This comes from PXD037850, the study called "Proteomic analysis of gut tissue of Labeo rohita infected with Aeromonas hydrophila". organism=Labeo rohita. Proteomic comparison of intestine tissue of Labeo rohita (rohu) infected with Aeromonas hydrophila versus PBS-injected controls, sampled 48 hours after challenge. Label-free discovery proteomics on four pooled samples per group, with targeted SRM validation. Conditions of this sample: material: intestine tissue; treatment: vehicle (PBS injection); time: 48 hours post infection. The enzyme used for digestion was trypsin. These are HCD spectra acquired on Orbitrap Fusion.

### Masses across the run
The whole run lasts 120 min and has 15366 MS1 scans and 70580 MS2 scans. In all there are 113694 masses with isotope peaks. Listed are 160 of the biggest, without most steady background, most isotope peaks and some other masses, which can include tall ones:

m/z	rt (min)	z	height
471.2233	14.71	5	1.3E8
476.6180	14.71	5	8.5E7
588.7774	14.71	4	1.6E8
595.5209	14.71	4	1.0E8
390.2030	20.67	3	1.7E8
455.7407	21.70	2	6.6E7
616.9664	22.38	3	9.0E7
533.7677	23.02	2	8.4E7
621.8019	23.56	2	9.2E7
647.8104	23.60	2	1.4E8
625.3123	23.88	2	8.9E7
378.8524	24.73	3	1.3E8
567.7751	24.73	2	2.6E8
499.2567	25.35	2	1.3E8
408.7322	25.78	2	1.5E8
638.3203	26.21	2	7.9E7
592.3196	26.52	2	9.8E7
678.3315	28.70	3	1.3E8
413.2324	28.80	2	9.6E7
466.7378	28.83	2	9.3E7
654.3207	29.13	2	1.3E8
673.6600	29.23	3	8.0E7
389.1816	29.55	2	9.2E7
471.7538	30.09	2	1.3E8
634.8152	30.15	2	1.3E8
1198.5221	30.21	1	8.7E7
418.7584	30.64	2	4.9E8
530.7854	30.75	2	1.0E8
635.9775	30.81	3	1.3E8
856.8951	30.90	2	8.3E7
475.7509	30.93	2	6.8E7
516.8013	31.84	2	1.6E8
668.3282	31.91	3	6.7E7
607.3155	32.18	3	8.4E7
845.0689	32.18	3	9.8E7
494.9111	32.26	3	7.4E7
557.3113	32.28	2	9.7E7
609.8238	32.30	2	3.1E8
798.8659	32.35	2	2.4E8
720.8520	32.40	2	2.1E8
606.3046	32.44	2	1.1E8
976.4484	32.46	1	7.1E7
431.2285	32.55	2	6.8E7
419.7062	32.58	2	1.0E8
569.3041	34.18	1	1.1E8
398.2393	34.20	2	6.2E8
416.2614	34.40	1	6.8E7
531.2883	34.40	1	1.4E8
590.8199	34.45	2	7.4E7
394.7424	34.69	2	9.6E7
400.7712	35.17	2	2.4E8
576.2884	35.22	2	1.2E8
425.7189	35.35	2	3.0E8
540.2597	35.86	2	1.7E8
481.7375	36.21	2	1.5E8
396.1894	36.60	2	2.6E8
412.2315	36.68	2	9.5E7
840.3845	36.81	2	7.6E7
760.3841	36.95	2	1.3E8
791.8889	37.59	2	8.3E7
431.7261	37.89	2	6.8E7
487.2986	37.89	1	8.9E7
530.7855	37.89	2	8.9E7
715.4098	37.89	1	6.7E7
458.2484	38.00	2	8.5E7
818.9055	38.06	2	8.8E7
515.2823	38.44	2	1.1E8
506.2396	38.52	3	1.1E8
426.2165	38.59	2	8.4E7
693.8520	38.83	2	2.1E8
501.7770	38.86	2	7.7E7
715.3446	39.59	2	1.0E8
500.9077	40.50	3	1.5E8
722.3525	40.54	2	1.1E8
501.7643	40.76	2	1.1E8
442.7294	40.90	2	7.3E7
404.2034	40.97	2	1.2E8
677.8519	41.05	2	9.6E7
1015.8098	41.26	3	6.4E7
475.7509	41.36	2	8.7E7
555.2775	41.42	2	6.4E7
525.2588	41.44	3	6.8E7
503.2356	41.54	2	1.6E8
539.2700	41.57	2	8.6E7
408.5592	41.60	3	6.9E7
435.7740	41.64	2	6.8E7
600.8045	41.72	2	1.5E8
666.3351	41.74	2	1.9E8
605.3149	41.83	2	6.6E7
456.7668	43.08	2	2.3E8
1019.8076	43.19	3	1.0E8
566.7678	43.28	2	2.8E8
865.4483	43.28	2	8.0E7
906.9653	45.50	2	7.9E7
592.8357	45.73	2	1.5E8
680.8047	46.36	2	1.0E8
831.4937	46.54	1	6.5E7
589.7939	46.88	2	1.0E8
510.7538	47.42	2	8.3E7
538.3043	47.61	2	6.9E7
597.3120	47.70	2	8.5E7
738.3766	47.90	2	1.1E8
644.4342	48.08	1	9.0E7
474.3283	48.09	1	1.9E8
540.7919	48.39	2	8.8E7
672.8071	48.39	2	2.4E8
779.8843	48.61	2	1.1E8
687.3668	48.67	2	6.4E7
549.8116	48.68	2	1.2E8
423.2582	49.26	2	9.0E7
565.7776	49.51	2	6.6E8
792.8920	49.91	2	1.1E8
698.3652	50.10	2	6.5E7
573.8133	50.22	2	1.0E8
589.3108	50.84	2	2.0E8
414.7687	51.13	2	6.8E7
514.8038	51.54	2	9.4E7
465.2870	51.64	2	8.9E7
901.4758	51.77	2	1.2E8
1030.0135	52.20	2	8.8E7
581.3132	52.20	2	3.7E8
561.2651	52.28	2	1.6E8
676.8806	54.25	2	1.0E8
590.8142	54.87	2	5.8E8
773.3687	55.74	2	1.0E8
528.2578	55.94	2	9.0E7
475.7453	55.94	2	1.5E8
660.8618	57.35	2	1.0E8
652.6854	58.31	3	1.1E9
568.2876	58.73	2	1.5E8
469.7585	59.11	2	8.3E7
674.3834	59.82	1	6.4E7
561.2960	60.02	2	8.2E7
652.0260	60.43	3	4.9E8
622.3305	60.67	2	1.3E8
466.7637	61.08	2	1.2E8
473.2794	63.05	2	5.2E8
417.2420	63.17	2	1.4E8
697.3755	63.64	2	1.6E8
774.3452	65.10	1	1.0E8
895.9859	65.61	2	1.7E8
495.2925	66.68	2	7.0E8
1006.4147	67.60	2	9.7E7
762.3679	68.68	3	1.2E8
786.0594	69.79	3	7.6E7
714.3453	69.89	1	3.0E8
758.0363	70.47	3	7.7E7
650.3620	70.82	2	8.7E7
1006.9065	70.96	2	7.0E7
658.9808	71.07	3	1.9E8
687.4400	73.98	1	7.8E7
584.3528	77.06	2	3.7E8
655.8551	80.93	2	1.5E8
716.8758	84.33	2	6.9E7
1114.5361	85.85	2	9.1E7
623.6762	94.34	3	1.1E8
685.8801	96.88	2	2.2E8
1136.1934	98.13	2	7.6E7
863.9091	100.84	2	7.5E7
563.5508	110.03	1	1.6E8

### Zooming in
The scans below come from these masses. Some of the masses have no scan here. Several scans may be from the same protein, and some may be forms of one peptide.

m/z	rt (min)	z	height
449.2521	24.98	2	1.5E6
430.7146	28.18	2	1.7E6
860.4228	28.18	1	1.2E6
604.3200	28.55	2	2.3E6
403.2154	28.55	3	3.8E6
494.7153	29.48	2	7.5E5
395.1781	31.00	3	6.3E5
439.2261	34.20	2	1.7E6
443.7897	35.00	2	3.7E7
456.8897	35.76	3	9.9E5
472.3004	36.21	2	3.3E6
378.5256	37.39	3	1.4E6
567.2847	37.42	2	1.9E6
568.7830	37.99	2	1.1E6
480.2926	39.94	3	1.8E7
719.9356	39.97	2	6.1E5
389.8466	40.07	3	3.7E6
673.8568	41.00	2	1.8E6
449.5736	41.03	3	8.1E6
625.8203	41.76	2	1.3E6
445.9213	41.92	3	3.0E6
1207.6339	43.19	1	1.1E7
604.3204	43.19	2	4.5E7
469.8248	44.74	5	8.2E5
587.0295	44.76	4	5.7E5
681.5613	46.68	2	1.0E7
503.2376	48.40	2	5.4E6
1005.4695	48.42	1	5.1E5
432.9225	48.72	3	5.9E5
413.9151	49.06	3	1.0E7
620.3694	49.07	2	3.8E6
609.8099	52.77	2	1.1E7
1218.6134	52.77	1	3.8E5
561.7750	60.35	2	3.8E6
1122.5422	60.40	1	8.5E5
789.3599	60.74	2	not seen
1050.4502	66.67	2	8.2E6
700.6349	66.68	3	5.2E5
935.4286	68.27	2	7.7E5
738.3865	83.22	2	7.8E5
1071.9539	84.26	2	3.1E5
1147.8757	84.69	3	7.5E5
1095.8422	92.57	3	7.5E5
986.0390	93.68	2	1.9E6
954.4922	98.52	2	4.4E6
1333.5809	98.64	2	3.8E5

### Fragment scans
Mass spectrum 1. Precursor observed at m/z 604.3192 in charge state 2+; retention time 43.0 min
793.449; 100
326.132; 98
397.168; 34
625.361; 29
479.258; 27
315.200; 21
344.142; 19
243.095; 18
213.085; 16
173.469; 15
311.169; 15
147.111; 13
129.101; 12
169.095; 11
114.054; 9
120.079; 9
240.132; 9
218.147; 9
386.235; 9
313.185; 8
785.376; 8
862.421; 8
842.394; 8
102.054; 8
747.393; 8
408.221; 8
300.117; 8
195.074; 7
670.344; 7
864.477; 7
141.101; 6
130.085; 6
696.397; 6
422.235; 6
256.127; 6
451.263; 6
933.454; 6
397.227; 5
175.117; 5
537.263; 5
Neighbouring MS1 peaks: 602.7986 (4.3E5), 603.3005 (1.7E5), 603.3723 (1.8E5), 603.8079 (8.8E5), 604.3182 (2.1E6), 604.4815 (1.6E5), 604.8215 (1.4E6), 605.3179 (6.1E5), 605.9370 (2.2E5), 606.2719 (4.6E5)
Fragment annotation: 147.111 is y1, 218.147 is y2, 315.200 is y3, 386.235 is y4, 625.361 is y7, 313.185 is y7^2+, 696.397 is y8, 793.449 is y9, 397.227 is y9^2+, 864.477 is y10, 114.054 is b1, 243.095 is b2, 344.142 is b3, 129.101 is y1-18, 130.085 is y1-17, 326.132 is b3-18, 397.168 is b4-18, 141.101 is internal AP-28, 169.095 is internal AP, 240.132 is internal APA, 311.169 is internal APAA, 408.221 is internal PAPAA, 479.258 is internal PAPAAA, 102.054 is imm. E
Best candidate: (+42.01)-AETAPAPAAAPAK (almost certain, 99%)

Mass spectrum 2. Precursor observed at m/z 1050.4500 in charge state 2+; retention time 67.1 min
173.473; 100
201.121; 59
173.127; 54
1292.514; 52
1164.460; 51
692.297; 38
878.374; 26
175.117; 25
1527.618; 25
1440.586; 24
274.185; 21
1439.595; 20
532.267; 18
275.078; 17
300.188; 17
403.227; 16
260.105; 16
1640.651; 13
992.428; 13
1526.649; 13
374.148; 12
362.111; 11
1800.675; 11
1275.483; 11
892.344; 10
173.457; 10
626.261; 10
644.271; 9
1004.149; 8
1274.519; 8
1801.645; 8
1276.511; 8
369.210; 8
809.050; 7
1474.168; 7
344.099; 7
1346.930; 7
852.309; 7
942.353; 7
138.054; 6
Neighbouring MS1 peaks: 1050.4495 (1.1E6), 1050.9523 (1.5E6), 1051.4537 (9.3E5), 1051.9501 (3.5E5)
Fragment annotation: 175.117 is y1, 274.185 is y2, 403.227 is y3, 532.267 is y4, 692.297 is y5, 878.374 is y6, 992.428 is y7, 1164.460 is y9, 1292.514 is y10, 1439.595 is y11, 1640.651 is y13, 1800.675 is y14, 201.121 is b2, 300.188 is b3, 1274.519 is y10-18, 1275.483 is y10-17, 892.344 is y14-17^2+, 644.271 is b6-17, 173.127 is a2, 260.105 is internal VC(+57.02), 275.078 is internal C(+57.02)N, 344.099 is internal C(+57.02)NS-18, 362.111 is internal C(+57.02)NS, 374.148 is internal VC(+57.02)N
Best candidate: TVVC(+57.02)NSFQDGNWC(+57.02)EEVR (almost certain, 99%)

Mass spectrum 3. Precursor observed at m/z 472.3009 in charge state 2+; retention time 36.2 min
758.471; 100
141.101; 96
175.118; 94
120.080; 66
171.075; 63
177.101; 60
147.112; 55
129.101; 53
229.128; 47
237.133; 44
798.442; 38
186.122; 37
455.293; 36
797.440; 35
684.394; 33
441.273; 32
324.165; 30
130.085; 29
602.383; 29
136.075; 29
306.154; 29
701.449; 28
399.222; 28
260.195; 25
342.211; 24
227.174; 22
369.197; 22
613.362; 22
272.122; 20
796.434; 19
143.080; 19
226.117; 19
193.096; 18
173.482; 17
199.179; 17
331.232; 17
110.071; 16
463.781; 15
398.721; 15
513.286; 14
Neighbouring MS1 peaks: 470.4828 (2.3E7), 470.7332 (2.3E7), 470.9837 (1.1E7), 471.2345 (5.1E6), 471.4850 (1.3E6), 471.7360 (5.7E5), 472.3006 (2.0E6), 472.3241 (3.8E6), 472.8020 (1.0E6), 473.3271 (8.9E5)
Fragment annotation: 147.112 is y1, 260.195 is y2, 331.232 is y3, 602.383 is y6, 701.449 is y7, 758.471 is y8, 186.122 is b1, 342.211 is b3, 613.362 is b6, 684.394 is b7, 129.101 is y1-18, 130.085 is y1-17, 226.117 is b2-17, 463.781 is p-17^2+
Best candidate: (+57.02)-KGVSLAALK (more likely than not, 75%) or K(+57.02)GVSLAALK (less likely, 15%)
The doubt is over which residue is modified.

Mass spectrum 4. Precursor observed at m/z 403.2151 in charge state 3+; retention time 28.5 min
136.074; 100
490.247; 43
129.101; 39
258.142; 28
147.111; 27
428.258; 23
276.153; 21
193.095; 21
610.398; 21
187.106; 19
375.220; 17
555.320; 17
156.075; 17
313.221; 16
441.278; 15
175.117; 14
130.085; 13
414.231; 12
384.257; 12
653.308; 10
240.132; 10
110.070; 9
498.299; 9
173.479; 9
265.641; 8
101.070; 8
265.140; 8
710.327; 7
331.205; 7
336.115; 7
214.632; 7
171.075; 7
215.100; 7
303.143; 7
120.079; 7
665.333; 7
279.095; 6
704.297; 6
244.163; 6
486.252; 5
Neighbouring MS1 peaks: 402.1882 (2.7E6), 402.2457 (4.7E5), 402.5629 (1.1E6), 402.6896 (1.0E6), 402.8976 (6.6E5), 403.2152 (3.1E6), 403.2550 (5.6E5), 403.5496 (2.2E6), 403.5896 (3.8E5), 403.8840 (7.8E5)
Fragment annotation: 147.111 is y1, 276.153 is y2, 375.220 is y3, 490.247 is y4, 653.308 is y5, 710.327 is y6, 313.221 is b3, 384.257 is b4, 441.278 is b5, 498.299 is b6, 555.320 is b7, 129.101 is y1-18, 130.085 is y1-17, 258.142 is y2-18, 187.106 is internal DV-28, 215.100 is internal DV, 279.095 is internal YD, 336.115 is internal GYD, 136.074 is imm. Y
Best candidate: KALAGGGYDVEK (almost certain, 99%)

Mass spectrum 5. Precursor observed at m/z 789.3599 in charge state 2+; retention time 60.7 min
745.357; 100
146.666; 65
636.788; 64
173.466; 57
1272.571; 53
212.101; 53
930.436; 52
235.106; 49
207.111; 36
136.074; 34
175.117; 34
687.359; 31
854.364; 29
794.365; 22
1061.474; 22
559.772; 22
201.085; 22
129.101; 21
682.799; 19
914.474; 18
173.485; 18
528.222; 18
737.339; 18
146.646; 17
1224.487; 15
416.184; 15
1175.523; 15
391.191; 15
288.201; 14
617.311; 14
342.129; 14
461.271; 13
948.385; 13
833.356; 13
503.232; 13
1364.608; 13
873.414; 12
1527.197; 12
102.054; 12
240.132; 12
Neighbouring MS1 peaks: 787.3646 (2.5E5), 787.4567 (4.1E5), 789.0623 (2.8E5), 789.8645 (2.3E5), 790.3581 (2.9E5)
Fragment annotation: 175.117 is y1, 391.191 is y3, 745.357 is y6, 873.414 is y7, 930.436 is y8, 1061.474 is y9, 1175.523 is y10, 1272.571 is y11, 636.788 is y11^2+, 235.106 is b2, 833.356 is b8, 207.111 is a2, 212.101 is internal PN, 528.222 is internal PNMGQ, 136.074 is imm. Y
Best candidate: AYAPNMGQPWATDR (almost certain, 99%)

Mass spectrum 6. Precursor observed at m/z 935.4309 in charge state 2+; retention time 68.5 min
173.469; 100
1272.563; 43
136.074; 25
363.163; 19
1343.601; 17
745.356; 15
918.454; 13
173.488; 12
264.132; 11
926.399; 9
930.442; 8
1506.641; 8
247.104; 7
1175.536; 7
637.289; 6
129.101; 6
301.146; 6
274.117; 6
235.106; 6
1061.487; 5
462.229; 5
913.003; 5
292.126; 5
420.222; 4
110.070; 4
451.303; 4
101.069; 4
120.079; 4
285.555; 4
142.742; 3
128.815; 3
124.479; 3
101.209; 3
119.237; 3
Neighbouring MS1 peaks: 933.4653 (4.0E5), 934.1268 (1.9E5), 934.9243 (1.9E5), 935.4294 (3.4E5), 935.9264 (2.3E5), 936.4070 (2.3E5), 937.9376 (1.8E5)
Fragment annotation: 462.229 is y4, 745.356 is y6, 930.442 is y8, 1061.487 is y9, 1175.536 is y10, 1272.563 is y11, 1343.601 is y12, 1506.641 is y13, 292.126 is b2, 363.163 is b3, 274.117 is b2-18, 101.069 is a1, 264.132 is a2, 926.399 is p-17^2+, 235.106 is internal YA, 136.074 is imm. Y
Best candidate: QYAYAPNMGQPWATDR selected as M+1 (highly likely, 90%)

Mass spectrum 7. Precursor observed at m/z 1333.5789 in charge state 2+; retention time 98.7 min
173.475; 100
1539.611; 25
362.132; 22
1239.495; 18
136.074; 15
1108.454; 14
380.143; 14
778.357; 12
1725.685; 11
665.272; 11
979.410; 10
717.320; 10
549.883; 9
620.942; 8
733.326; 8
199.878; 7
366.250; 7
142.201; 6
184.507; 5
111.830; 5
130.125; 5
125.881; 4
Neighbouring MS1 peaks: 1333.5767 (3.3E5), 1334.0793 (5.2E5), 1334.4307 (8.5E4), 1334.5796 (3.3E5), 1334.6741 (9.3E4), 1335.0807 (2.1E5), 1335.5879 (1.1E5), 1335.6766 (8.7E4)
Fragment annotation: 979.410 is y9, 1108.454 is y10, 1239.495 is y11, 1539.611 is y13, 380.143 is b3, 665.272 is b6, 778.357 is b7, 362.132 is b3-18, 136.074 is imm. Y
Best candidate: DTYLGDLYSVNWMEDSDAEDLSK (highly likely, 90%)

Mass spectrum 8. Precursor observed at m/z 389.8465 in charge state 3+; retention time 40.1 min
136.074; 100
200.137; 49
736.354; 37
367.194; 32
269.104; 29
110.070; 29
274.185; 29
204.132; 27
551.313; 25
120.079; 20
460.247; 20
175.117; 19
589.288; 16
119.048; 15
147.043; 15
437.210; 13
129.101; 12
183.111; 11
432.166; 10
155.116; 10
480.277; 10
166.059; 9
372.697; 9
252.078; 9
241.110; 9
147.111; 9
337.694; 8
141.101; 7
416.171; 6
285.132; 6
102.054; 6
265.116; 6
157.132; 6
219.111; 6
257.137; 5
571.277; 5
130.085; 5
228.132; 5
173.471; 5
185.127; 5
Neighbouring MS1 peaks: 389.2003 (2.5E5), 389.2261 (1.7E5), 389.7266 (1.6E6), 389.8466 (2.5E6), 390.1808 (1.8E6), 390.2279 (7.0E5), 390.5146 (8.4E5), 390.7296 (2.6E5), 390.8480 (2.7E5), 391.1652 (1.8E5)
Fragment annotation: 175.117 is y1, 274.185 is y2, 460.247 is y4, 589.288 is y5, 736.354 is y6, 437.210 is y7^2+, 432.166 is b3, 571.277 is y5-18, 241.110 is internal MH-28, 257.137 is internal HF-28, 269.104 is internal MH, 285.132 is internal HF, 416.171 is internal MHF, 102.054 is imm. E, 110.070 is imm. H, 120.079 is imm. F, 136.074 is imm. Y
Best candidate: YMHFEGEVR (almost certain, 99%)

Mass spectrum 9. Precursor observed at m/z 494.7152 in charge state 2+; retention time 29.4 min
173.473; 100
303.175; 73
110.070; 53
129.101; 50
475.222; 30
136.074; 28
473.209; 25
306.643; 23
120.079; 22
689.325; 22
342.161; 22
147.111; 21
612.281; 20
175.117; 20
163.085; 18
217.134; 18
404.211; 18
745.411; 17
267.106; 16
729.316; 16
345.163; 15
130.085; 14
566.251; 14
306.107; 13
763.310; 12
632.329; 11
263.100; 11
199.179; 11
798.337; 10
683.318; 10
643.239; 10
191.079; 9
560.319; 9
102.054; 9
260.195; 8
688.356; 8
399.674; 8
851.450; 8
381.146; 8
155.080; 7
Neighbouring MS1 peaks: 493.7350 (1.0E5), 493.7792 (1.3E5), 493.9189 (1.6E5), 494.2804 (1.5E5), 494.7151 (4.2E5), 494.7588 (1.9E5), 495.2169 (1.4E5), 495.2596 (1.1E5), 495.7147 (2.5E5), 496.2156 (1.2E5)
Fragment annotation: 175.117 is y1, 303.175 is y2, 475.222 is y4, 612.281 is y5, 306.643 is y5^2+, 683.318 is y6, 342.161 is y6^2+, 798.337 is y7, 399.674 is y7^2+, 191.079 is b1, 306.107 is b2, 163.085 is a1, 381.146 is internal DAHG, 110.070 is imm. H, 120.079 is imm. F
Best candidate: (+43.01)-FDAHGDQR (highly likely, 85%)

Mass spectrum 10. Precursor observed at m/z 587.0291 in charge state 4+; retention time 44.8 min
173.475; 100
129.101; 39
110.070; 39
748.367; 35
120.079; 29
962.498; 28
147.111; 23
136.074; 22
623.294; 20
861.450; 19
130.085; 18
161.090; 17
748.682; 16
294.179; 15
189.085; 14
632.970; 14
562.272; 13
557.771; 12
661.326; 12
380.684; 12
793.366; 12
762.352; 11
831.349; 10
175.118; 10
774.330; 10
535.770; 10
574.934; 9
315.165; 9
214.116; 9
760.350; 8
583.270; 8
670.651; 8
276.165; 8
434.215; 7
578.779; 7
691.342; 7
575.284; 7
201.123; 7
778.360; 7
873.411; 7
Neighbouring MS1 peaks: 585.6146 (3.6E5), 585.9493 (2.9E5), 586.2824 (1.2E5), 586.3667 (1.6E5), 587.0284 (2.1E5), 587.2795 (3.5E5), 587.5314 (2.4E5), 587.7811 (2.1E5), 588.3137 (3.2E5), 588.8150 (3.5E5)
Fragment annotation: 147.111 is y1, 294.179 is y2, 623.294 is y5, 760.350 is y6, 380.684 is y6^2+, 670.651 is y17^3+, 748.682 is y19^3+, 189.085 is b2, 793.366 is b14^2+, 574.934 is b15^3+, 129.101 is y1-18, 130.085 is y1-17, 161.090 is a2, 110.070 is imm. H, 120.079 is imm. F
Best candidate: TSFNHFDKDHSGVLHAEEFK (highly likely, 90%)

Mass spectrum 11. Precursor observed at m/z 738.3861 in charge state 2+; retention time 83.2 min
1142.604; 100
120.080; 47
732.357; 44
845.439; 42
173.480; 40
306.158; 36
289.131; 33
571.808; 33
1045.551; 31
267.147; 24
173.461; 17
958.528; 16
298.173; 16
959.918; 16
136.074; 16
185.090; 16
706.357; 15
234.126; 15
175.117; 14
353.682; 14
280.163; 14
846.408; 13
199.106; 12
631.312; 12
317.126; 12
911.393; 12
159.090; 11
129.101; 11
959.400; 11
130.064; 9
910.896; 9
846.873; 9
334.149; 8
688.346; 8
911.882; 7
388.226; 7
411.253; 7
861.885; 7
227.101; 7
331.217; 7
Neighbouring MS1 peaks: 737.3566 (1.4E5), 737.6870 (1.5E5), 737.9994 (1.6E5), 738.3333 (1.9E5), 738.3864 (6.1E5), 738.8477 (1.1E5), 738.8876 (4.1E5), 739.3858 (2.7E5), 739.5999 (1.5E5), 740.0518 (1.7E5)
Fragment annotation: 175.117 is y1, 388.226 is y3, 732.357 is y6, 958.528 is y8, 1045.551 is y9, 1142.604 is y10, 571.808 is y10^2+, 334.149 is b2, 631.312 is b5, 845.439 is b7, 306.158 is a2, 185.090 is internal PS, 280.163 is internal PSL-18, 298.173 is internal PSL, 411.253 is internal PSLL, 120.080 is imm. F, 159.090 is imm. W
Best candidate: WFPSLLTQDNVR (almost certain, 99%)

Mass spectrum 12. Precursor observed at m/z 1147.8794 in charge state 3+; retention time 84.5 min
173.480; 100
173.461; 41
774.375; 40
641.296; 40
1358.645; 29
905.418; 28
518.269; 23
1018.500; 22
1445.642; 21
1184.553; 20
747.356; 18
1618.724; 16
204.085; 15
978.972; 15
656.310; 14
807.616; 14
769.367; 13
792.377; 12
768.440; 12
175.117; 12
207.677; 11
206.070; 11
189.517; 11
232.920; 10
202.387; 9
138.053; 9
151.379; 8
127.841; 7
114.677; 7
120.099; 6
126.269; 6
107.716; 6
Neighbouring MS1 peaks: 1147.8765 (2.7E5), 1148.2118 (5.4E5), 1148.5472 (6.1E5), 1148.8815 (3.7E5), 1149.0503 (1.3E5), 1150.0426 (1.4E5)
Fragment annotation: 175.117 is y1, 518.269 is y4, 774.375 is y6, 905.418 is y7, 1018.500 is y8, 1358.645 is y11, 1445.642 is y12, 641.296 is b6, 656.310 is b12^2+, 747.356 is b14-18^2+
Best candidate: FGGEHIPNSPFQVTALEGDSPDQLMQQTQNR (highly likely, 90%)

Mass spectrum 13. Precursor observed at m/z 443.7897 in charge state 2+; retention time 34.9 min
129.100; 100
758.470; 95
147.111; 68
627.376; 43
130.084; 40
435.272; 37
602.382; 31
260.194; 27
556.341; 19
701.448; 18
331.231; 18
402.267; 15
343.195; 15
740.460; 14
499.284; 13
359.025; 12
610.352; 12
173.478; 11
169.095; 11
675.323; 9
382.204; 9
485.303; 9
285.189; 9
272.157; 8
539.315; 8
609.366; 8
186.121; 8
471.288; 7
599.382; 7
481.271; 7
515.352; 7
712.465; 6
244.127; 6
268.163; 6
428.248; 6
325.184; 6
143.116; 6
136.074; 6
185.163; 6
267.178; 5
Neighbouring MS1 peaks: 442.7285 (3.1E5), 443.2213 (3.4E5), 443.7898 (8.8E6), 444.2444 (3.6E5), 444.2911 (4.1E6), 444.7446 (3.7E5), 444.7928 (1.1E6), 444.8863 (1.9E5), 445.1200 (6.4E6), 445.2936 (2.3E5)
Fragment annotation: 147.111 is y1, 260.194 is y2, 331.231 is y3, 402.267 is y4, 515.352 is y5, 602.382 is y6, 701.448 is y7, 758.470 is y8, 186.121 is b2, 285.189 is b3, 485.303 is b5, 556.341 is b6, 627.376 is b7, 740.460 is b8, 129.100 is y1-18, 130.084 is y1-17, 169.095 is b2-17, 267.178 is b3-18, 268.163 is b3-17, 539.315 is b6-17, 609.366 is b7-18, 610.352 is b7-17, 599.382 is a7, 712.465 is a8, 435.272 is p-17^2+, 244.127 is internal GVS, 272.157 is internal SLA, 343.195 is internal SLAA
Best candidate: KGVSLAALK (almost certain, 99%)

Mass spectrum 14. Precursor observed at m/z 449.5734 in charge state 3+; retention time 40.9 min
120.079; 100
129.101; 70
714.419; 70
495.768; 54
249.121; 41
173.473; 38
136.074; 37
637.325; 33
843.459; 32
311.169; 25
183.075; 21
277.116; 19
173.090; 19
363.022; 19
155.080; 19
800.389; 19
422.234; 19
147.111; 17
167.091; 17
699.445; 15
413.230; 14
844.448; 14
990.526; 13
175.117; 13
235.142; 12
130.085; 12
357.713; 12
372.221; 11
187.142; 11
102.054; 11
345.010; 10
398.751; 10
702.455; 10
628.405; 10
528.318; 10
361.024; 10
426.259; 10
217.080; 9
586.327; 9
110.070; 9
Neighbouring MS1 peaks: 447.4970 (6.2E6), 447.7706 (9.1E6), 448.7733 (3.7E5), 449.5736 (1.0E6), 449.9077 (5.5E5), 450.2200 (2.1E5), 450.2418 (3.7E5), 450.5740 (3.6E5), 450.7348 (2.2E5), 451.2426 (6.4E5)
Fragment annotation: 147.111 is y1, 372.221 is y4, 528.318 is y5, 714.419 is y7, 357.713 is y7^2+, 843.459 is y8, 422.234 is y8^2+, 990.526 is y9, 495.768 is y9^2+, 129.101 is y1-18, 130.085 is y1-17, 413.230 is y8-18^2+, 183.075 is b2-18, 102.054 is a1, 173.090 is a2, 217.080 is internal ES, 249.121 is internal FE-28, 277.116 is internal FE, 120.079 is imm. F
Best candidate: EAGVFESVRPAGK (almost certain, 99%)

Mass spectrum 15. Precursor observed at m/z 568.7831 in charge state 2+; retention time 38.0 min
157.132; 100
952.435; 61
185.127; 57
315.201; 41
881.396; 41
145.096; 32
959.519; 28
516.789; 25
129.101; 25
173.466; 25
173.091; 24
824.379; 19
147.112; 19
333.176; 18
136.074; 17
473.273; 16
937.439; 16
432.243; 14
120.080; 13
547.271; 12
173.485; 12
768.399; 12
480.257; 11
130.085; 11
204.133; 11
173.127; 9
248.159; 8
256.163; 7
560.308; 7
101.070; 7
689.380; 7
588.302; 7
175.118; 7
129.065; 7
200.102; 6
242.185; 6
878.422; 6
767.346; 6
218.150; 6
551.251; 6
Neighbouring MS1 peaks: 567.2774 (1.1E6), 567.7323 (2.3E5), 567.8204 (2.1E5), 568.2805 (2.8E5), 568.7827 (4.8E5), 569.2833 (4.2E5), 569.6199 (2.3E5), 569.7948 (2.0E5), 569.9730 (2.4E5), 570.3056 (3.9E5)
Fragment annotation: 147.112 is y1, 333.176 is y2, 432.243 is y3, 547.271 is y4, 767.346 is y6, 824.379 is y7, 881.396 is y8, 952.435 is y9, 185.127 is b2, 256.163 is b3, 129.101 is y1-18, 130.085 is y1-17, 157.132 is a2, 101.070 is internal AG-28, 129.065 is internal AG, 136.074 is imm. Y
Best candidate: ALAGGGYDVE(+57.02)K (more likely than not, 75%)

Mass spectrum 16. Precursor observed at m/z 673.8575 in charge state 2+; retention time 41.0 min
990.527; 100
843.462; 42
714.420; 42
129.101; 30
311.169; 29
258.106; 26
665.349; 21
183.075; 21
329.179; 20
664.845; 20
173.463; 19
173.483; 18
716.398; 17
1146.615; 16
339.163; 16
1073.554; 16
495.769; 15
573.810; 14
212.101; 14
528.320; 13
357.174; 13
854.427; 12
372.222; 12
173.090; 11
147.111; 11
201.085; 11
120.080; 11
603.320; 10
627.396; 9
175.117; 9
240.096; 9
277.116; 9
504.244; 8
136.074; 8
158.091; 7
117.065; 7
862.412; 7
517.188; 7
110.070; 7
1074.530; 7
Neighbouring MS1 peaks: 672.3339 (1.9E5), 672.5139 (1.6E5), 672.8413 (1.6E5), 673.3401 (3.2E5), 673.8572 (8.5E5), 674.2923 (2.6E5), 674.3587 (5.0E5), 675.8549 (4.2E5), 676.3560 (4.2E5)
The same neutral mass as scan 14, in a different charge state and at about the same time. Shared peaks include scan 14's y1, y4, y5, y7, y8, y9 and y9^2+.
Fragment annotation: 147.111 is y1, 372.222 is y4, 528.320 is y5, 627.396 is y6, 714.420 is y7, 843.462 is y8, 990.527 is y9, 495.769 is y9^2+, 1146.615 is y11, 573.810 is y11^2+, 201.085 is b2, 258.106 is b3, 357.174 is b4, 504.244 is b5, 129.101 is y1-18, 183.075 is b2-18, 240.096 is b3-18, 339.163 is b4-18, 173.090 is a2, 329.179 is a4, 664.845 is p-18^2+, 277.116 is internal FE, 120.080 is imm. F, 665.349 is p-18^2+ iso1
Best candidate: EAGVFESVRPAGK (almost certain, 99%)

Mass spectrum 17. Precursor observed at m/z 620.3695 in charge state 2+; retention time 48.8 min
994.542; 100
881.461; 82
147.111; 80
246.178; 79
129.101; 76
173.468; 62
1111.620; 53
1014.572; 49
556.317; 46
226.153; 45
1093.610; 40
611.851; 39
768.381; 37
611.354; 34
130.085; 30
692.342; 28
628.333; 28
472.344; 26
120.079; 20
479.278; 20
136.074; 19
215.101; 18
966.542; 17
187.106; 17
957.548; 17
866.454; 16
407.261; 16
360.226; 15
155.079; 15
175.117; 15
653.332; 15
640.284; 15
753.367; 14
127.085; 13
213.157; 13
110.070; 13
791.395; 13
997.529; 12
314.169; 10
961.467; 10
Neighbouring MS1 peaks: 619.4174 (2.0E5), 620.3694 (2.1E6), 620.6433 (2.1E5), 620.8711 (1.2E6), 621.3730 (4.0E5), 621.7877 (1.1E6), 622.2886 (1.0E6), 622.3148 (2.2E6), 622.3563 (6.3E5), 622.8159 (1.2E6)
Fragment annotation: 147.111 is y1, 246.178 is y2, 472.344 is y4, 957.548 is y9, 479.278 is y9^2+, 1014.572 is y10, 1111.620 is y11, 556.317 is y11^2+, 226.153 is b2, 768.381 is b8, 881.461 is b9, 994.542 is b10, 1093.610 is b11, 129.101 is y1-18, 130.085 is y1-17, 611.354 is p-18^2+, 611.851 is p-17^2+, 127.085 is internal PG-28, 155.079 is internal PG, 187.106 is internal SV, 213.157 is internal IV
Best candidate: KPGPSVSDLIVK (almost certain, 99%)

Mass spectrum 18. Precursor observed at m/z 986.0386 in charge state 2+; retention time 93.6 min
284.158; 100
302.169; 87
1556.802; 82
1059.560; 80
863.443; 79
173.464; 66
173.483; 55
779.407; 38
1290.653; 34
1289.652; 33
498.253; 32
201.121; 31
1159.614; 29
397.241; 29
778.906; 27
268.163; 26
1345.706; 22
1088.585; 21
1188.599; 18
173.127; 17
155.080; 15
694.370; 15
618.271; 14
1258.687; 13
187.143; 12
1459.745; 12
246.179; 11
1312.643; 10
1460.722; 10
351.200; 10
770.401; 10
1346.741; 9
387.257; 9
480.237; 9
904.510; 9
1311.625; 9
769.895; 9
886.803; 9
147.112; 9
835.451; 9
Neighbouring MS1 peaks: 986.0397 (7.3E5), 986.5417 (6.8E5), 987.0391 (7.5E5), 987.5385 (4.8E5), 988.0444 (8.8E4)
Fragment annotation: 147.112 is y1, 246.179 is y2, 863.443 is y7, 1059.560 is y9, 1188.599 is y10, 1289.652 is y11, 1459.745 is y13, 1556.802 is y14, 778.906 is y14^2+, 835.451 is y15^2+, 201.121 is b2, 302.169 is b3, 769.895 is y14-18^2+, 770.401 is y14-17^2+, 284.158 is b3-18, 397.241 is b4-18, 173.127 is a2, 155.080 is internal PG, 268.163 is internal LPG, 498.253 is internal PGLTE, 618.271 is internal PLYED, 779.407 is y14^2+ iso1, 1290.653 is y11 iso1
Best candidate: SLTLPGLTEPVPLYEDVK (almost certain, 99%)

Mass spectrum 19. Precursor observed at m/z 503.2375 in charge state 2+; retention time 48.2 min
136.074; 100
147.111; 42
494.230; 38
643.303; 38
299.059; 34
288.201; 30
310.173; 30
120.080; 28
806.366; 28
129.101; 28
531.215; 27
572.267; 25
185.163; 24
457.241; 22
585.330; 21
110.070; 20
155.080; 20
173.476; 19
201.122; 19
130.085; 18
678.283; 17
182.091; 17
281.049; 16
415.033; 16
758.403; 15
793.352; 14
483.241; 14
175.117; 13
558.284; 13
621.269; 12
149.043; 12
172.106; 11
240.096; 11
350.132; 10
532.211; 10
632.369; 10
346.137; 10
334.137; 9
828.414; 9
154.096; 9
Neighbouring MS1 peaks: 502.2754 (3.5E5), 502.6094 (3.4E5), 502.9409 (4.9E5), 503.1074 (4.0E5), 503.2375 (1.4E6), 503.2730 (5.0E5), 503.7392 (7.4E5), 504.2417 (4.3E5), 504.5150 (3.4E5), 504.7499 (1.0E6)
Fragment annotation: 147.111 is y1, 310.173 is y2, 457.241 is y3, 572.267 is y4, 643.303 is y5, 806.366 is y6, 129.101 is y1-18, 130.085 is y1-17, 182.091 is b2-18, 346.137 is b3-17, 531.215 is b5-18, 678.283 is b6-18, 172.106 is a2, 494.230 is p-18^2+, 334.137 is internal ADF, 350.132 is internal YAD, 120.080 is imm. F, 136.074 is imm. Y
Best candidate: QAYADFYK (almost certain, 99%)

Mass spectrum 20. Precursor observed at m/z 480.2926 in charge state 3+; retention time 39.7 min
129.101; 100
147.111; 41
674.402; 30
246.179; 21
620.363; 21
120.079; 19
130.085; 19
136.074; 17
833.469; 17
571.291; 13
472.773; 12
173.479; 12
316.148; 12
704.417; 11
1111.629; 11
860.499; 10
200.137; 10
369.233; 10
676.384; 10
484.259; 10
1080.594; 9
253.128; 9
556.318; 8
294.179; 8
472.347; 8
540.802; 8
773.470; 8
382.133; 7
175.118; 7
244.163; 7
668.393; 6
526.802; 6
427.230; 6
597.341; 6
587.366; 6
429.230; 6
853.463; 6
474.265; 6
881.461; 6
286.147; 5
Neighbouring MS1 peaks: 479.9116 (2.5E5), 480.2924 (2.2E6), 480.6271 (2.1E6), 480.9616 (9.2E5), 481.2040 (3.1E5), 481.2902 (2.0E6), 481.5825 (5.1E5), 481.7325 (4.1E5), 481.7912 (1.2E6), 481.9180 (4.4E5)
Against scan 17, the neutral mass is about 199.13 Da heavier. Shared peaks include that scan's y1, y2, y4, y11 and y11^2+. Moved by the same mass: scan 17's b9 to 1080.594 (b11 here).
Fragment annotation: 147.111 is y1, 246.179 is y2, 472.347 is y4, 587.366 is y5, 674.402 is y6, 773.470 is y7, 860.499 is y8, 1111.629 is y11, 556.318 is y11^2+, 620.363 is y12^2+, 200.137 is b2, 484.259 is b10^2+, 1080.594 is b11, 540.802 is b11^2+, 597.341 is b12^2+, 129.101 is y1-18, 130.085 is y1-17, 316.148 is internal SDL, 429.230 is internal SDLI
Best candidate: AKKPGPSVSDLIVK (almost certain, 99%)

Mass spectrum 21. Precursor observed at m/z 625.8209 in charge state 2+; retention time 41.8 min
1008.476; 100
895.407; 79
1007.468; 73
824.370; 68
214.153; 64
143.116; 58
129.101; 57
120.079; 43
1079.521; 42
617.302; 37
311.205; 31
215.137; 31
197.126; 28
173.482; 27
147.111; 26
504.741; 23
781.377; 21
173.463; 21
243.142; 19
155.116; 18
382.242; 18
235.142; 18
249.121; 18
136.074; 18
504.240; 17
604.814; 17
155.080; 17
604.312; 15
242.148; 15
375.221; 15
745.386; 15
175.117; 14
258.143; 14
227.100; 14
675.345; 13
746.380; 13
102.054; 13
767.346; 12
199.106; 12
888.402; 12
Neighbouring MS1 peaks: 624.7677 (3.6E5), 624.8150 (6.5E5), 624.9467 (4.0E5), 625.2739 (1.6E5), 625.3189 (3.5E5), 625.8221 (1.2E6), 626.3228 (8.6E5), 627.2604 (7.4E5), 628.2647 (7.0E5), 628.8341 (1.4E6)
Fragment annotation: 147.111 is y1, 375.221 is y3, 767.346 is y7, 824.370 is y8, 895.407 is y9, 1079.521 is y11, 243.142 is b2, 129.101 is y1-18, 258.143 is y2-18, 617.302 is p-17^2+, 242.148 is internal LAG, 102.054 is imm. E, 136.074 is imm. Y
Best candidate: (+43.01)-KALAGGGYDVEK (more likely than not, 65%) or K(+43.01)ALAGGGYDVEK (less likely, 25%)
The doubt is over which residue is modified.

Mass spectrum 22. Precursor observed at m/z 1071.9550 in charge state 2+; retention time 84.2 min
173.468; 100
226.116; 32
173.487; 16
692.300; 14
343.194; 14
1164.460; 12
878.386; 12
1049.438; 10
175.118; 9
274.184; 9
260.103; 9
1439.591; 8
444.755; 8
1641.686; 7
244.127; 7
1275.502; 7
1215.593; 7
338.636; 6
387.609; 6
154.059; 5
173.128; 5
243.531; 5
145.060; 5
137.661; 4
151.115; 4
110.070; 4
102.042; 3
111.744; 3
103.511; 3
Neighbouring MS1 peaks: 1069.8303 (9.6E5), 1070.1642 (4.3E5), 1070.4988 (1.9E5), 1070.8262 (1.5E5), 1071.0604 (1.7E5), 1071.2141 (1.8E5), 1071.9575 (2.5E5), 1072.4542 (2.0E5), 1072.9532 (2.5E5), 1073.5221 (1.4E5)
Compared with scan 2, this peptide measures about 43.01 Da heavier. The peaks in common include that scan's y1, y2, y5, y6, y9 and y11. Shifted by that mass: scan 2's b2 to 244.127, b3 to 343.194.
Fragment annotation: 175.118 is y1, 274.184 is y2, 692.300 is y5, 878.386 is y6, 1049.438 is y8, 1164.460 is y9, 1439.591 is y11, 145.060 is b1, 244.127 is b2, 343.194 is b3, 1275.502 is y10-17, 226.116 is b2-18, 260.103 is internal VC(+57.02)
Best candidate: (+43.01)-TVVC(+57.02)NSFQDGNWC(+57.02)EEVR (highly likely, 90%)

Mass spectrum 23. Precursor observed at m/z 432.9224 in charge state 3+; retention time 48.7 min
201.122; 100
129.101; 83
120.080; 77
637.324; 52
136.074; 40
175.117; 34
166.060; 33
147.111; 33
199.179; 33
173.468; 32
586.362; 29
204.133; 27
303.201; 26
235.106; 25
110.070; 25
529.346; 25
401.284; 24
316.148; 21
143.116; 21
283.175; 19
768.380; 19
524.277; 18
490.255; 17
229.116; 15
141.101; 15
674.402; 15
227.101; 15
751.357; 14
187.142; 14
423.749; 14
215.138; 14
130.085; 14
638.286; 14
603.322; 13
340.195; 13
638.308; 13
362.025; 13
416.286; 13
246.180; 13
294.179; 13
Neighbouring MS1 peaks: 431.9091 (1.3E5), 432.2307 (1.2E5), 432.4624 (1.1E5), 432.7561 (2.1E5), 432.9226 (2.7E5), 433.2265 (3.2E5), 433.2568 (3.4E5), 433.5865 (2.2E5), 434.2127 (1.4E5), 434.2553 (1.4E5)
Fragment annotation: 147.111 is y1, 246.180 is y2, 674.402 is y6, 283.175 is b2, 340.195 is b3, 524.277 is b5, 129.101 is y1-18, 130.085 is y1-17
Best candidate: (+57.02)-KPGPSVSDLIVK (less likely, 25%)

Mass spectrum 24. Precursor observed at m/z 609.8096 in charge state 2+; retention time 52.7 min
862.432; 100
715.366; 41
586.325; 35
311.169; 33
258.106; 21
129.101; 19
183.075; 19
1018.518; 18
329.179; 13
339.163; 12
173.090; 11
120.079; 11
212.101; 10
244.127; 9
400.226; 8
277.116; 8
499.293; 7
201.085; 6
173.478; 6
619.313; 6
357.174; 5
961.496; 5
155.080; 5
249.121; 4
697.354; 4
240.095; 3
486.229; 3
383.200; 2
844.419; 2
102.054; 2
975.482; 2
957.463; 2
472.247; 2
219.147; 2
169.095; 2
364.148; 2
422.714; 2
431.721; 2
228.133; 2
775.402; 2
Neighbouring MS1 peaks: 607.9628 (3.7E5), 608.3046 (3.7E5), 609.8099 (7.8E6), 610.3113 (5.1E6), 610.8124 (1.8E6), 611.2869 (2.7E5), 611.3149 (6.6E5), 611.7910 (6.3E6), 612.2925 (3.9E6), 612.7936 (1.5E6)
Against scan 14, this peptide measures about 128.09 Da lighter. Moved by the same mass: scan 14's y4 to 244.127 (y3 here), y5 to 400.226 (y4 here), y7 to 586.325 (y6 here), y8 to 715.366 (y7 here), y9 to 862.432 (y8 here).
Fragment annotation: 244.127 is y3, 400.226 is y4, 499.293 is y5, 586.325 is y6, 715.366 is y7, 862.432 is y8, 431.721 is y8^2+, 961.496 is y9, 1018.518 is y10, 201.085 is b2, 258.106 is b3, 357.174 is b4, 975.482 is b9, 383.200 is y4-17, 697.354 is y7-18, 844.419 is y8-18, 422.714 is y8-18^2+, 472.247 is y9-18^2+, 183.075 is b2-18, 240.095 is b3-18, 339.163 is b4-18, 486.229 is b5-18, 957.463 is b9-18, 102.054 is a1, 173.090 is a2, 329.179 is a4, 169.095 is internal PA, 228.133 is internal AGV, 249.121 is internal FE-28, 277.116 is internal FE, 364.148 is internal FES, 120.079 is imm. F
Best candidate: EAGVFESVRPAG (almost certain, 99%)

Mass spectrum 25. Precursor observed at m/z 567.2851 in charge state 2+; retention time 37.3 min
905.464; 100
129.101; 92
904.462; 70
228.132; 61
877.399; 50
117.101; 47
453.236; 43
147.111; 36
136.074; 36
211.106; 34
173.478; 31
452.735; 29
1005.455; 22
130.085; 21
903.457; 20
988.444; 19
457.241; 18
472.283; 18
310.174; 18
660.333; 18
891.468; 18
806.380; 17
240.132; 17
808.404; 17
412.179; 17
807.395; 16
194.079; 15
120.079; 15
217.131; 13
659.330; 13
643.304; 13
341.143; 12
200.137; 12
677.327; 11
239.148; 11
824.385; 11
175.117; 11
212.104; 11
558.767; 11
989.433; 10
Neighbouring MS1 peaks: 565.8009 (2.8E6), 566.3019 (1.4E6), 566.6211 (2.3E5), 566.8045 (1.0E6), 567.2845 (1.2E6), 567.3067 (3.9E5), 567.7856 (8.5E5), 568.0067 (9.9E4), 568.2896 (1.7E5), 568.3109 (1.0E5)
Relative to scan 19, the neutral mass is about 128.10 Da heavier. The peaks in common include scan 19's y1, y2, y3 and y5.
Fragment annotation: 147.111 is y1, 310.174 is y2, 457.241 is y3, 643.304 is y5, 877.399 is y7, 1005.455 is y8, 677.327 is b6, 824.385 is b7, 129.101 is y1-18, 130.085 is y1-17, 988.444 is y8-17, 239.148 is b2-18, 240.132 is b2-17, 558.767 is p-17^2+, 120.079 is imm. F, 136.074 is imm. Y
Best candidate: KQAYADFYK (almost certain, 99%)

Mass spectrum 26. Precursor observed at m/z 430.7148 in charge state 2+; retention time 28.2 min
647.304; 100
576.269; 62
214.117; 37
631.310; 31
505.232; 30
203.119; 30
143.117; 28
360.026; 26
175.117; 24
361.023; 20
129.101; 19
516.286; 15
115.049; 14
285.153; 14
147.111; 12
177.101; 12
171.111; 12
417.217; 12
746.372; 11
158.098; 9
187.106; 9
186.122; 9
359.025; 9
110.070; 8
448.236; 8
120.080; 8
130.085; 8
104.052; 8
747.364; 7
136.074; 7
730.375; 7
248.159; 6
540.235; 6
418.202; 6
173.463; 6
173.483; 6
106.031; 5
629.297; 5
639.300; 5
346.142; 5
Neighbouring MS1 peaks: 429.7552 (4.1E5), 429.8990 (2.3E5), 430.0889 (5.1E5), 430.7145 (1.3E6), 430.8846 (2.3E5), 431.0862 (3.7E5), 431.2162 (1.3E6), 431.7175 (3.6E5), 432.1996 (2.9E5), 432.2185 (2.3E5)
Fragment annotation: 175.117 is y1, 418.202 is y3, 505.232 is y4, 576.269 is y5, 647.304 is y6, 746.372 is y7, 115.049 is b1, 214.117 is b2, 285.153 is b3, 629.297 is y6-18, 540.235 is b6-17, 186.122 is a2, 143.117 is internal VA-28, 171.111 is internal VA
Best candidate: (+43.01)-AVAASNER (highly likely, 85%)

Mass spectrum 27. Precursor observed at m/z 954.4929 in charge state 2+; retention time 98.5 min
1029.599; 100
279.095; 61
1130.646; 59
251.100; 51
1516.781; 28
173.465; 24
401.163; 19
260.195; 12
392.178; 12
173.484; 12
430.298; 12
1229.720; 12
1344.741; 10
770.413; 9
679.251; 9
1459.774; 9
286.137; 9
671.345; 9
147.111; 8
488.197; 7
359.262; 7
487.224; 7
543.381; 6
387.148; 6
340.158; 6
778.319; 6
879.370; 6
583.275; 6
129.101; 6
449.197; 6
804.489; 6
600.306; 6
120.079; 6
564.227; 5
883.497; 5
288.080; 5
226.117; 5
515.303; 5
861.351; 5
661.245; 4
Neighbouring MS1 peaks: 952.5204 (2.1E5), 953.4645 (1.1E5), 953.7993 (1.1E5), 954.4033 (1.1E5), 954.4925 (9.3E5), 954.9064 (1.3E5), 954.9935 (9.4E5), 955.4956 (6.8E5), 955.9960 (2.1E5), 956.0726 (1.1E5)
Fragment annotation: 147.111 is y1, 260.195 is y2, 359.262 is y3, 430.298 is y4, 543.381 is y5, 804.489 is y7, 1029.599 is y9, 515.303 is y9^2+, 1130.646 is y10, 1229.720 is y11, 1344.741 is y12, 1459.774 is y13, 1516.781 is y14, 279.095 is b2, 392.178 is b3, 449.197 is b4, 564.227 is b5, 679.251 is b6, 778.319 is b7, 879.370 is b8, 129.101 is y1-18, 661.245 is b6-18, 861.351 is b8-18, 251.100 is a2, 226.117 is internal PQ, 286.137 is internal IGD, 288.080 is internal GDD, 340.158 is internal PQN, 387.148 is internal GDDV, 401.163 is internal IGDD, 487.224 is internal PQNF, 600.306 is internal PQNFL, 671.345 is internal PQNFLA, 120.079 is imm. F
Best candidate: DYIGDDVTPQNFLAVLK (almost certain, 99%)

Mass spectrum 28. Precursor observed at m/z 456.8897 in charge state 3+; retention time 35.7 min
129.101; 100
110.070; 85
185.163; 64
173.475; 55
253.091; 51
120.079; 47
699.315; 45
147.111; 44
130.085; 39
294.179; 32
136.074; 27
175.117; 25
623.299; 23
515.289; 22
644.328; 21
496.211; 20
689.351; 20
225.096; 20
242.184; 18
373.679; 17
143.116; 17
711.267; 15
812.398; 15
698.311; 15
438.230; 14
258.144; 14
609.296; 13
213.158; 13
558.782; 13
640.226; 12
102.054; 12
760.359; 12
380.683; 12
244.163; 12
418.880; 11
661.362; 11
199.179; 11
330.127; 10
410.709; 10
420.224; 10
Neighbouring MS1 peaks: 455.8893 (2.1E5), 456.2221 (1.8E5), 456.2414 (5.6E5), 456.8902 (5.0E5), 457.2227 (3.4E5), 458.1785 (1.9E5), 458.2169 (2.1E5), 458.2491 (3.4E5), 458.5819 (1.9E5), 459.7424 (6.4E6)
Against scan 10, this peptide measures about 976.44 Da lighter. The peaks in common include that scan's y1, y2, y5, y6 and y6^2+.
Fragment annotation: 147.111 is y1, 294.179 is y2, 623.299 is y5, 760.359 is y6, 380.683 is y6^2+, 558.782 is y10^2+, 253.091 is b2, 496.211 is b5, 609.296 is b6, 373.679 is b7^2+, 129.101 is y1-18, 130.085 is y1-17, 225.096 is a2, 185.163 is internal VL-28, 213.158 is internal VL, 330.127 is internal AEE, 102.054 is imm. E, 110.070 is imm. H, 120.079 is imm. F
Best candidate: DHSGVLHAEEFK (almost certain, 99%)

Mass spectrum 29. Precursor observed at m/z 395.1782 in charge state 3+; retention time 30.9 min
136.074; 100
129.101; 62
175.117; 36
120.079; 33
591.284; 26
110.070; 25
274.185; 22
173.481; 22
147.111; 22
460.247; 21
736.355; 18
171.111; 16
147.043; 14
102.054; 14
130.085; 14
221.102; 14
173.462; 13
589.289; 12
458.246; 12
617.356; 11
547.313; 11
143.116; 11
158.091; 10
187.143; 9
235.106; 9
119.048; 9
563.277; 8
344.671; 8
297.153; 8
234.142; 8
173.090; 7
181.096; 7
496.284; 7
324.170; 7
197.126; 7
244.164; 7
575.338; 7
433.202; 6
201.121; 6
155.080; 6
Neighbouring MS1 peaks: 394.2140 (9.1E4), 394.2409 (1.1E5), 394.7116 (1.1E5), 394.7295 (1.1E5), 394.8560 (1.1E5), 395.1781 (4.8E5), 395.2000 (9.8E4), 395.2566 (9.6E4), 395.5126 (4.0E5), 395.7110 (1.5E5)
Compared with scan 8, the neutral mass is about 16.00 Da heavier. Recurring here: scan 8's y1, y2, y4, y5 and y6.
Fragment annotation: 175.117 is y1, 274.185 is y2, 460.247 is y4, 589.289 is y5, 736.355 is y6, 158.091 is y1-17, 102.054 is imm. E, 110.070 is imm. H, 120.079 is imm. F, 136.074 is imm. Y
Best candidate: YM(+15.99)HFEGEVR (almost certain, 99%)

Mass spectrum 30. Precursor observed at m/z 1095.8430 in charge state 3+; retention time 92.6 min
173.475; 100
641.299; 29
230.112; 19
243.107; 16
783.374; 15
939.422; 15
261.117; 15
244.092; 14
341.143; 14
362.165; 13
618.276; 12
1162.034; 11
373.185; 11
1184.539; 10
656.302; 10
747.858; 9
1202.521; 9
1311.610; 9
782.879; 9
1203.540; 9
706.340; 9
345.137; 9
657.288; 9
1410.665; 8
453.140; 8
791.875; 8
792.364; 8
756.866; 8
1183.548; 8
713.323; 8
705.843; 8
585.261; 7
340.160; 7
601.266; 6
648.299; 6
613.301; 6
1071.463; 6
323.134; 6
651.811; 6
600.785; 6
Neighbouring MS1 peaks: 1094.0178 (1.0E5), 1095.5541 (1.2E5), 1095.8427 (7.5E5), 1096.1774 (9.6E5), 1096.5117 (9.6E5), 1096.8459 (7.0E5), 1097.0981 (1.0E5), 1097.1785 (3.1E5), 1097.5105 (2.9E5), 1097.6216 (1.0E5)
Compared with scan 12, the neutral mass is about 156.11 Da lighter. Shared peaks include that scan's b6 and b12^2+. Shifted by that mass: that scan's y4 to 362.165 (y3 here), y6 to 618.276 (y5 here), y11 to 1202.521 (y10 here).
Fragment annotation: 261.117 is y2, 362.165 is y3, 618.276 is y5, 1202.521 is y10, 641.299 is b6, 939.422 is b9, 1183.548 is b11, 1311.610 is b12, 656.302 is b12^2+, 1410.665 is b13, 705.843 is b13^2+, 791.875 is b15^2+, 243.107 is y2-18, 244.092 is y2-17, 345.137 is y3-17, 1184.539 is y10-18, 747.858 is b14-17^2+, 782.879 is b15-18^2+, 783.374 is b15-17^2+, 1203.540 is b23-18^2+, 613.301 is a6, 230.112 is internal QT, 341.143 is internal PDQ, 373.185 is internal PFQ, 585.261 is internal PDQLM, 713.323 is internal PDQLMQ, 706.340 is b13^2+ iso1
Best candidate: FGGEHIPNSPFQVTALEGDSPDQLMQQTQN (highly likely, 90%)

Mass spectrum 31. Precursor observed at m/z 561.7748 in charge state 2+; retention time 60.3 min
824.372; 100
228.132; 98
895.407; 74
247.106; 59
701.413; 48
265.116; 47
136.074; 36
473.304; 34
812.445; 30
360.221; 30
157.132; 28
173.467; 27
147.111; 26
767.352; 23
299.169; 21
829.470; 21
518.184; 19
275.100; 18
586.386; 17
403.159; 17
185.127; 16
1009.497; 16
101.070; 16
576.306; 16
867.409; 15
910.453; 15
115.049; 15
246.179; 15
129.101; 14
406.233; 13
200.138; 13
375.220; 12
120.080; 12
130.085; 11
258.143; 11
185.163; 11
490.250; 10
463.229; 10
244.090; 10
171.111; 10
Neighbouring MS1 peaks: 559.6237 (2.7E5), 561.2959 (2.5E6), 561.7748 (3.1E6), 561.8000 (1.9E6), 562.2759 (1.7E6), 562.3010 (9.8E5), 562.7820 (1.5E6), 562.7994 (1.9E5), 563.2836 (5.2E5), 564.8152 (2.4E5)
Compared with scan 4, this peptide measures about 85.09 Da lighter. Shared peaks include scan 4's y1, y3 and y4. Moved by the same mass: that scan's b3 to 228.132 (b2 here), b4 to 299.169 (b3 here).
Fragment annotation: 147.111 is y1, 375.220 is y3, 490.250 is y4, 767.352 is y7, 824.372 is y8, 895.407 is y9, 115.049 is b1, 228.132 is b2, 299.169 is b3, 129.101 is y1-18, 130.085 is y1-17, 258.143 is y2-18, 200.138 is a2, 157.132 is internal LA-28, 185.127 is internal LA, 136.074 is imm. Y
Best candidate: (+43.01)-ALAGGGYDVEK (highly likely, 85%)

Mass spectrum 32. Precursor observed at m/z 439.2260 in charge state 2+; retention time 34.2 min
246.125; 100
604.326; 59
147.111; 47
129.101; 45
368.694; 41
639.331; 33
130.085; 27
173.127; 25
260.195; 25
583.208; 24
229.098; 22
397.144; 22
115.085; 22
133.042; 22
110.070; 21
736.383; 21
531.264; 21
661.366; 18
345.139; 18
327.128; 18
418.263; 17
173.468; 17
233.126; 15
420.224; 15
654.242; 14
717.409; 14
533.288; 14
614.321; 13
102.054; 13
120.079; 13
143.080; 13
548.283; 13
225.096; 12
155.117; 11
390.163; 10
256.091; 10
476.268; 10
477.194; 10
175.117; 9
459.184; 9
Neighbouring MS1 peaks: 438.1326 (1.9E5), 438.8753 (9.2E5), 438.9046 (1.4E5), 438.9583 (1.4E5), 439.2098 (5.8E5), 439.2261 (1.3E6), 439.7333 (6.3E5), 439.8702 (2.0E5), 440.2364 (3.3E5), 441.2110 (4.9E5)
Fragment annotation: 147.111 is y1, 260.195 is y2, 418.263 is y4, 533.288 is y5, 604.326 is y6, 717.409 is y7, 129.101 is y1-18, 130.085 is y1-17, 133.042 is a1, 246.125 is a2, 345.139 is internal ADSA
Best candidate: C(+57.02)LADSAIK (almost certain, 99%)
Probably mixed in: HSGDEGALQC(+57.02)LK, charge 3, m/z 438.88; its peaks: 225.096 is b2, 397.144 is b4, 420.224 is y3, 548.283 is y4, 583.208 is b6, 654.242 is b7, 661.366 is y5

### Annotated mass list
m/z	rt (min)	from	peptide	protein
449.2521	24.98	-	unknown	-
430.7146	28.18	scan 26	(+43.01)-AVAASNER	Histone H1 (A0A498L675)
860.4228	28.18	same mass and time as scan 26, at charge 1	(+43.01)-AVAASNER	Histone H1 (A0A498L675)
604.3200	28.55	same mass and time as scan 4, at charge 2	KALAGGGYDVEK	Histone H1 (A0A498L675)
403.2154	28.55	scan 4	KALAGGGYDVEK	Histone H1 (A0A498L675)
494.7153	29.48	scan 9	(+43.01)-FDAHGDQR	Galectin (A0ABQ8MU38)
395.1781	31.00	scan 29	YM(+15.99)HFEGEVR	Galectin (A0ABQ8MU38)
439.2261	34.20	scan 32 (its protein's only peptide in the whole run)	C(+57.02)LADSAIK	MICOS complex subunit MIC10 (A0ABQ8LFJ3) (rests on one peptide)
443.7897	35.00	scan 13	KGVSLAALK	Histone H1 (A0A498L675)
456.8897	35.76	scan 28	DHSGVLHAEEFK	Alpha-actinin-4 (A0ABQ8M0S2)
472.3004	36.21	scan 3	(+57.02)-KGVSLAALK (site uncertain)	Histone H1 (A0A498L675)
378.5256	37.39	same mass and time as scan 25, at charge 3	KQAYADFYK	Cytochrome c oxidase subunit 6C (A0ABQ8MM03)
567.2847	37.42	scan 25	KQAYADFYK	Cytochrome c oxidase subunit 6C (A0ABQ8MM03)
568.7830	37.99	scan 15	ALAGGGYDVE(+57.02)K (uncertain)	Histone H1 (A0A498L675), if the peptide is right
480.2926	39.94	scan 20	AKKPGPSVSDLIVK	Histone H1 (A0A498L675)
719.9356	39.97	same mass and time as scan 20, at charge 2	AKKPGPSVSDLIVK	Histone H1 (A0A498L675)
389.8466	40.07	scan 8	YMHFEGEVR	Galectin (A0ABQ8MU38)
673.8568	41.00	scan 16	EAGVFESVRPAGK	Cytochrome c oxidase subunit 6C (A0ABQ8MM03)
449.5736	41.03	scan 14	EAGVFESVRPAGK	Cytochrome c oxidase subunit 6C (A0ABQ8MM03)
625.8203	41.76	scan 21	(+43.01)-KALAGGGYDVEK (site uncertain)	Histone H1 (A0A498L675)
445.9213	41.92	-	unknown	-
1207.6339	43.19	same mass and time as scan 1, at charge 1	(+42.01)-AETAPAPAAAPAK	Histone H1 (A0A498L675)
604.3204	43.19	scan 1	(+42.01)-AETAPAPAAAPAK	Histone H1 (A0A498L675)
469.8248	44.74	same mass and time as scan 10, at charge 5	TSFNHFDKDHSGVLHAEEFK	Alpha-actinin-4 (A0ABQ8M0S2)
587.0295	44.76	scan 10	TSFNHFDKDHSGVLHAEEFK	Alpha-actinin-4 (A0ABQ8M0S2)
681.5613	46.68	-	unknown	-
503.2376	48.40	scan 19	QAYADFYK	Cytochrome c oxidase subunit 6C (A0ABQ8MM03)
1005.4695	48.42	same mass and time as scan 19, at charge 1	QAYADFYK	Cytochrome c oxidase subunit 6C (A0ABQ8MM03)
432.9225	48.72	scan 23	(+57.02)-KPGPSVSDLIVK (only a guess)	Histone H1 (A0A498L675), if the peptide is right
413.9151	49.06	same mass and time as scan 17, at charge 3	KPGPSVSDLIVK	Histone H1 (A0A498L675)
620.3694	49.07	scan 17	KPGPSVSDLIVK	Histone H1 (A0A498L675)
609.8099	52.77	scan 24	EAGVFESVRPAG	Cytochrome c oxidase subunit 6C (A0ABQ8MM03)
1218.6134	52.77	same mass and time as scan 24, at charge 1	EAGVFESVRPAG	Cytochrome c oxidase subunit 6C (A0ABQ8MM03)
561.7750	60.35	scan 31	(+43.01)-ALAGGGYDVEK	Histone H1 (A0A498L675)
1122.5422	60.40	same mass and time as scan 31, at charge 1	(+43.01)-ALAGGGYDVEK	Histone H1 (A0A498L675)
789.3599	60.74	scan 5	AYAPNMGQPWATDR	Filamin-A (A0ABQ8LGI7)
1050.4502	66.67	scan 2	TVVC(+57.02)NSFQDGNWC(+57.02)EEVR	Galectin (A0ABQ8MU38)
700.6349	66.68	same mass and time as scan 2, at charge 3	TVVC(+57.02)NSFQDGNWC(+57.02)EEVR	Galectin (A0ABQ8MU38)
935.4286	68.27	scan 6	QYAYAPNMGQPWATDR selected as M+1	Filamin-A (A0ABQ8LGI7)
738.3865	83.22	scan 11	WFPSLLTQDNVR	Multiple inositol polyphosphate phosphatase 1 (A0ABQ8LUK5)
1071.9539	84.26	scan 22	(+43.01)-TVVC(+57.02)NSFQDGNWC(+57.02)EEVR	Galectin (A0ABQ8MU38)
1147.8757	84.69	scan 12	FGGEHIPNSPFQVTALEGDSPDQLMQQTQNR	Filamin-A (A0ABQ8LGI7)
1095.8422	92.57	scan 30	FGGEHIPNSPFQVTALEGDSPDQLMQQTQN	Filamin-A (A0ABQ8LGI7)
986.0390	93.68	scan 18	SLTLPGLTEPVPLYEDVK	Multiple inositol polyphosphate phosphatase 1 (A0ABQ8LUK5)
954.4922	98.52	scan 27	DYIGDDVTPQNFLAVLK	Pecanex-like protein (A0A498LHW1)
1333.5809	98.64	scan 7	DTYLGDLYSVNWMEDSDAEDLSK	Pecanex-like protein (A0A498LHW1)

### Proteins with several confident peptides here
- Scans 1, 3, 4, 13, 17, 20, 21, 26 and 31: 7 peptides of Histone H1 (ROHU_023657, A0A498L675). These scans cover residues 2-14 and 23-65 of its 200 residues. Scans 15 and 23 may belong here too.
- Scans 2, 8, 9, 22 and 29: 3 peptides of Galectin (H4Q32_010171, A0ABQ8MU38). These scans cover residues 41-65 and 153-161 of its 177 residues.
- Scans 5, 6, 12 and 30: 4 peptides of Filamin-A (H4Q32_015835, A0ABQ8LGI7). These scans cover residues 1476-1522 of its 2382 residues.
- Scans 7 and 27: 2 peptides of Pecanex-like protein (ROHU_035655, A0A498LHW1). These scans cover residues 2091-2107 and 2214-2236 of its 2332 residues.
- Scans 10 and 28: 2 peptides of Alpha-actinin-4 (H4Q32_013413, A0ABQ8M0S2). These scans cover residues 895-914 of its 965 residues.
- Scans 11 and 18: 2 peptides of Multiple inositol polyphosphate phosphatase 1 (H4Q32_011007, A0ABQ8LUK5). These scans cover residues 153-164 and 411-428 of its 449 residues.
- Scans 14, 16, 19, 24 and 25: 4 peptides of Cytochrome c oxidase subunit 6C (H4Q32_012496, A0ABQ8MM03). These scans cover residues 43-51 and 64-76 of its 76 residues.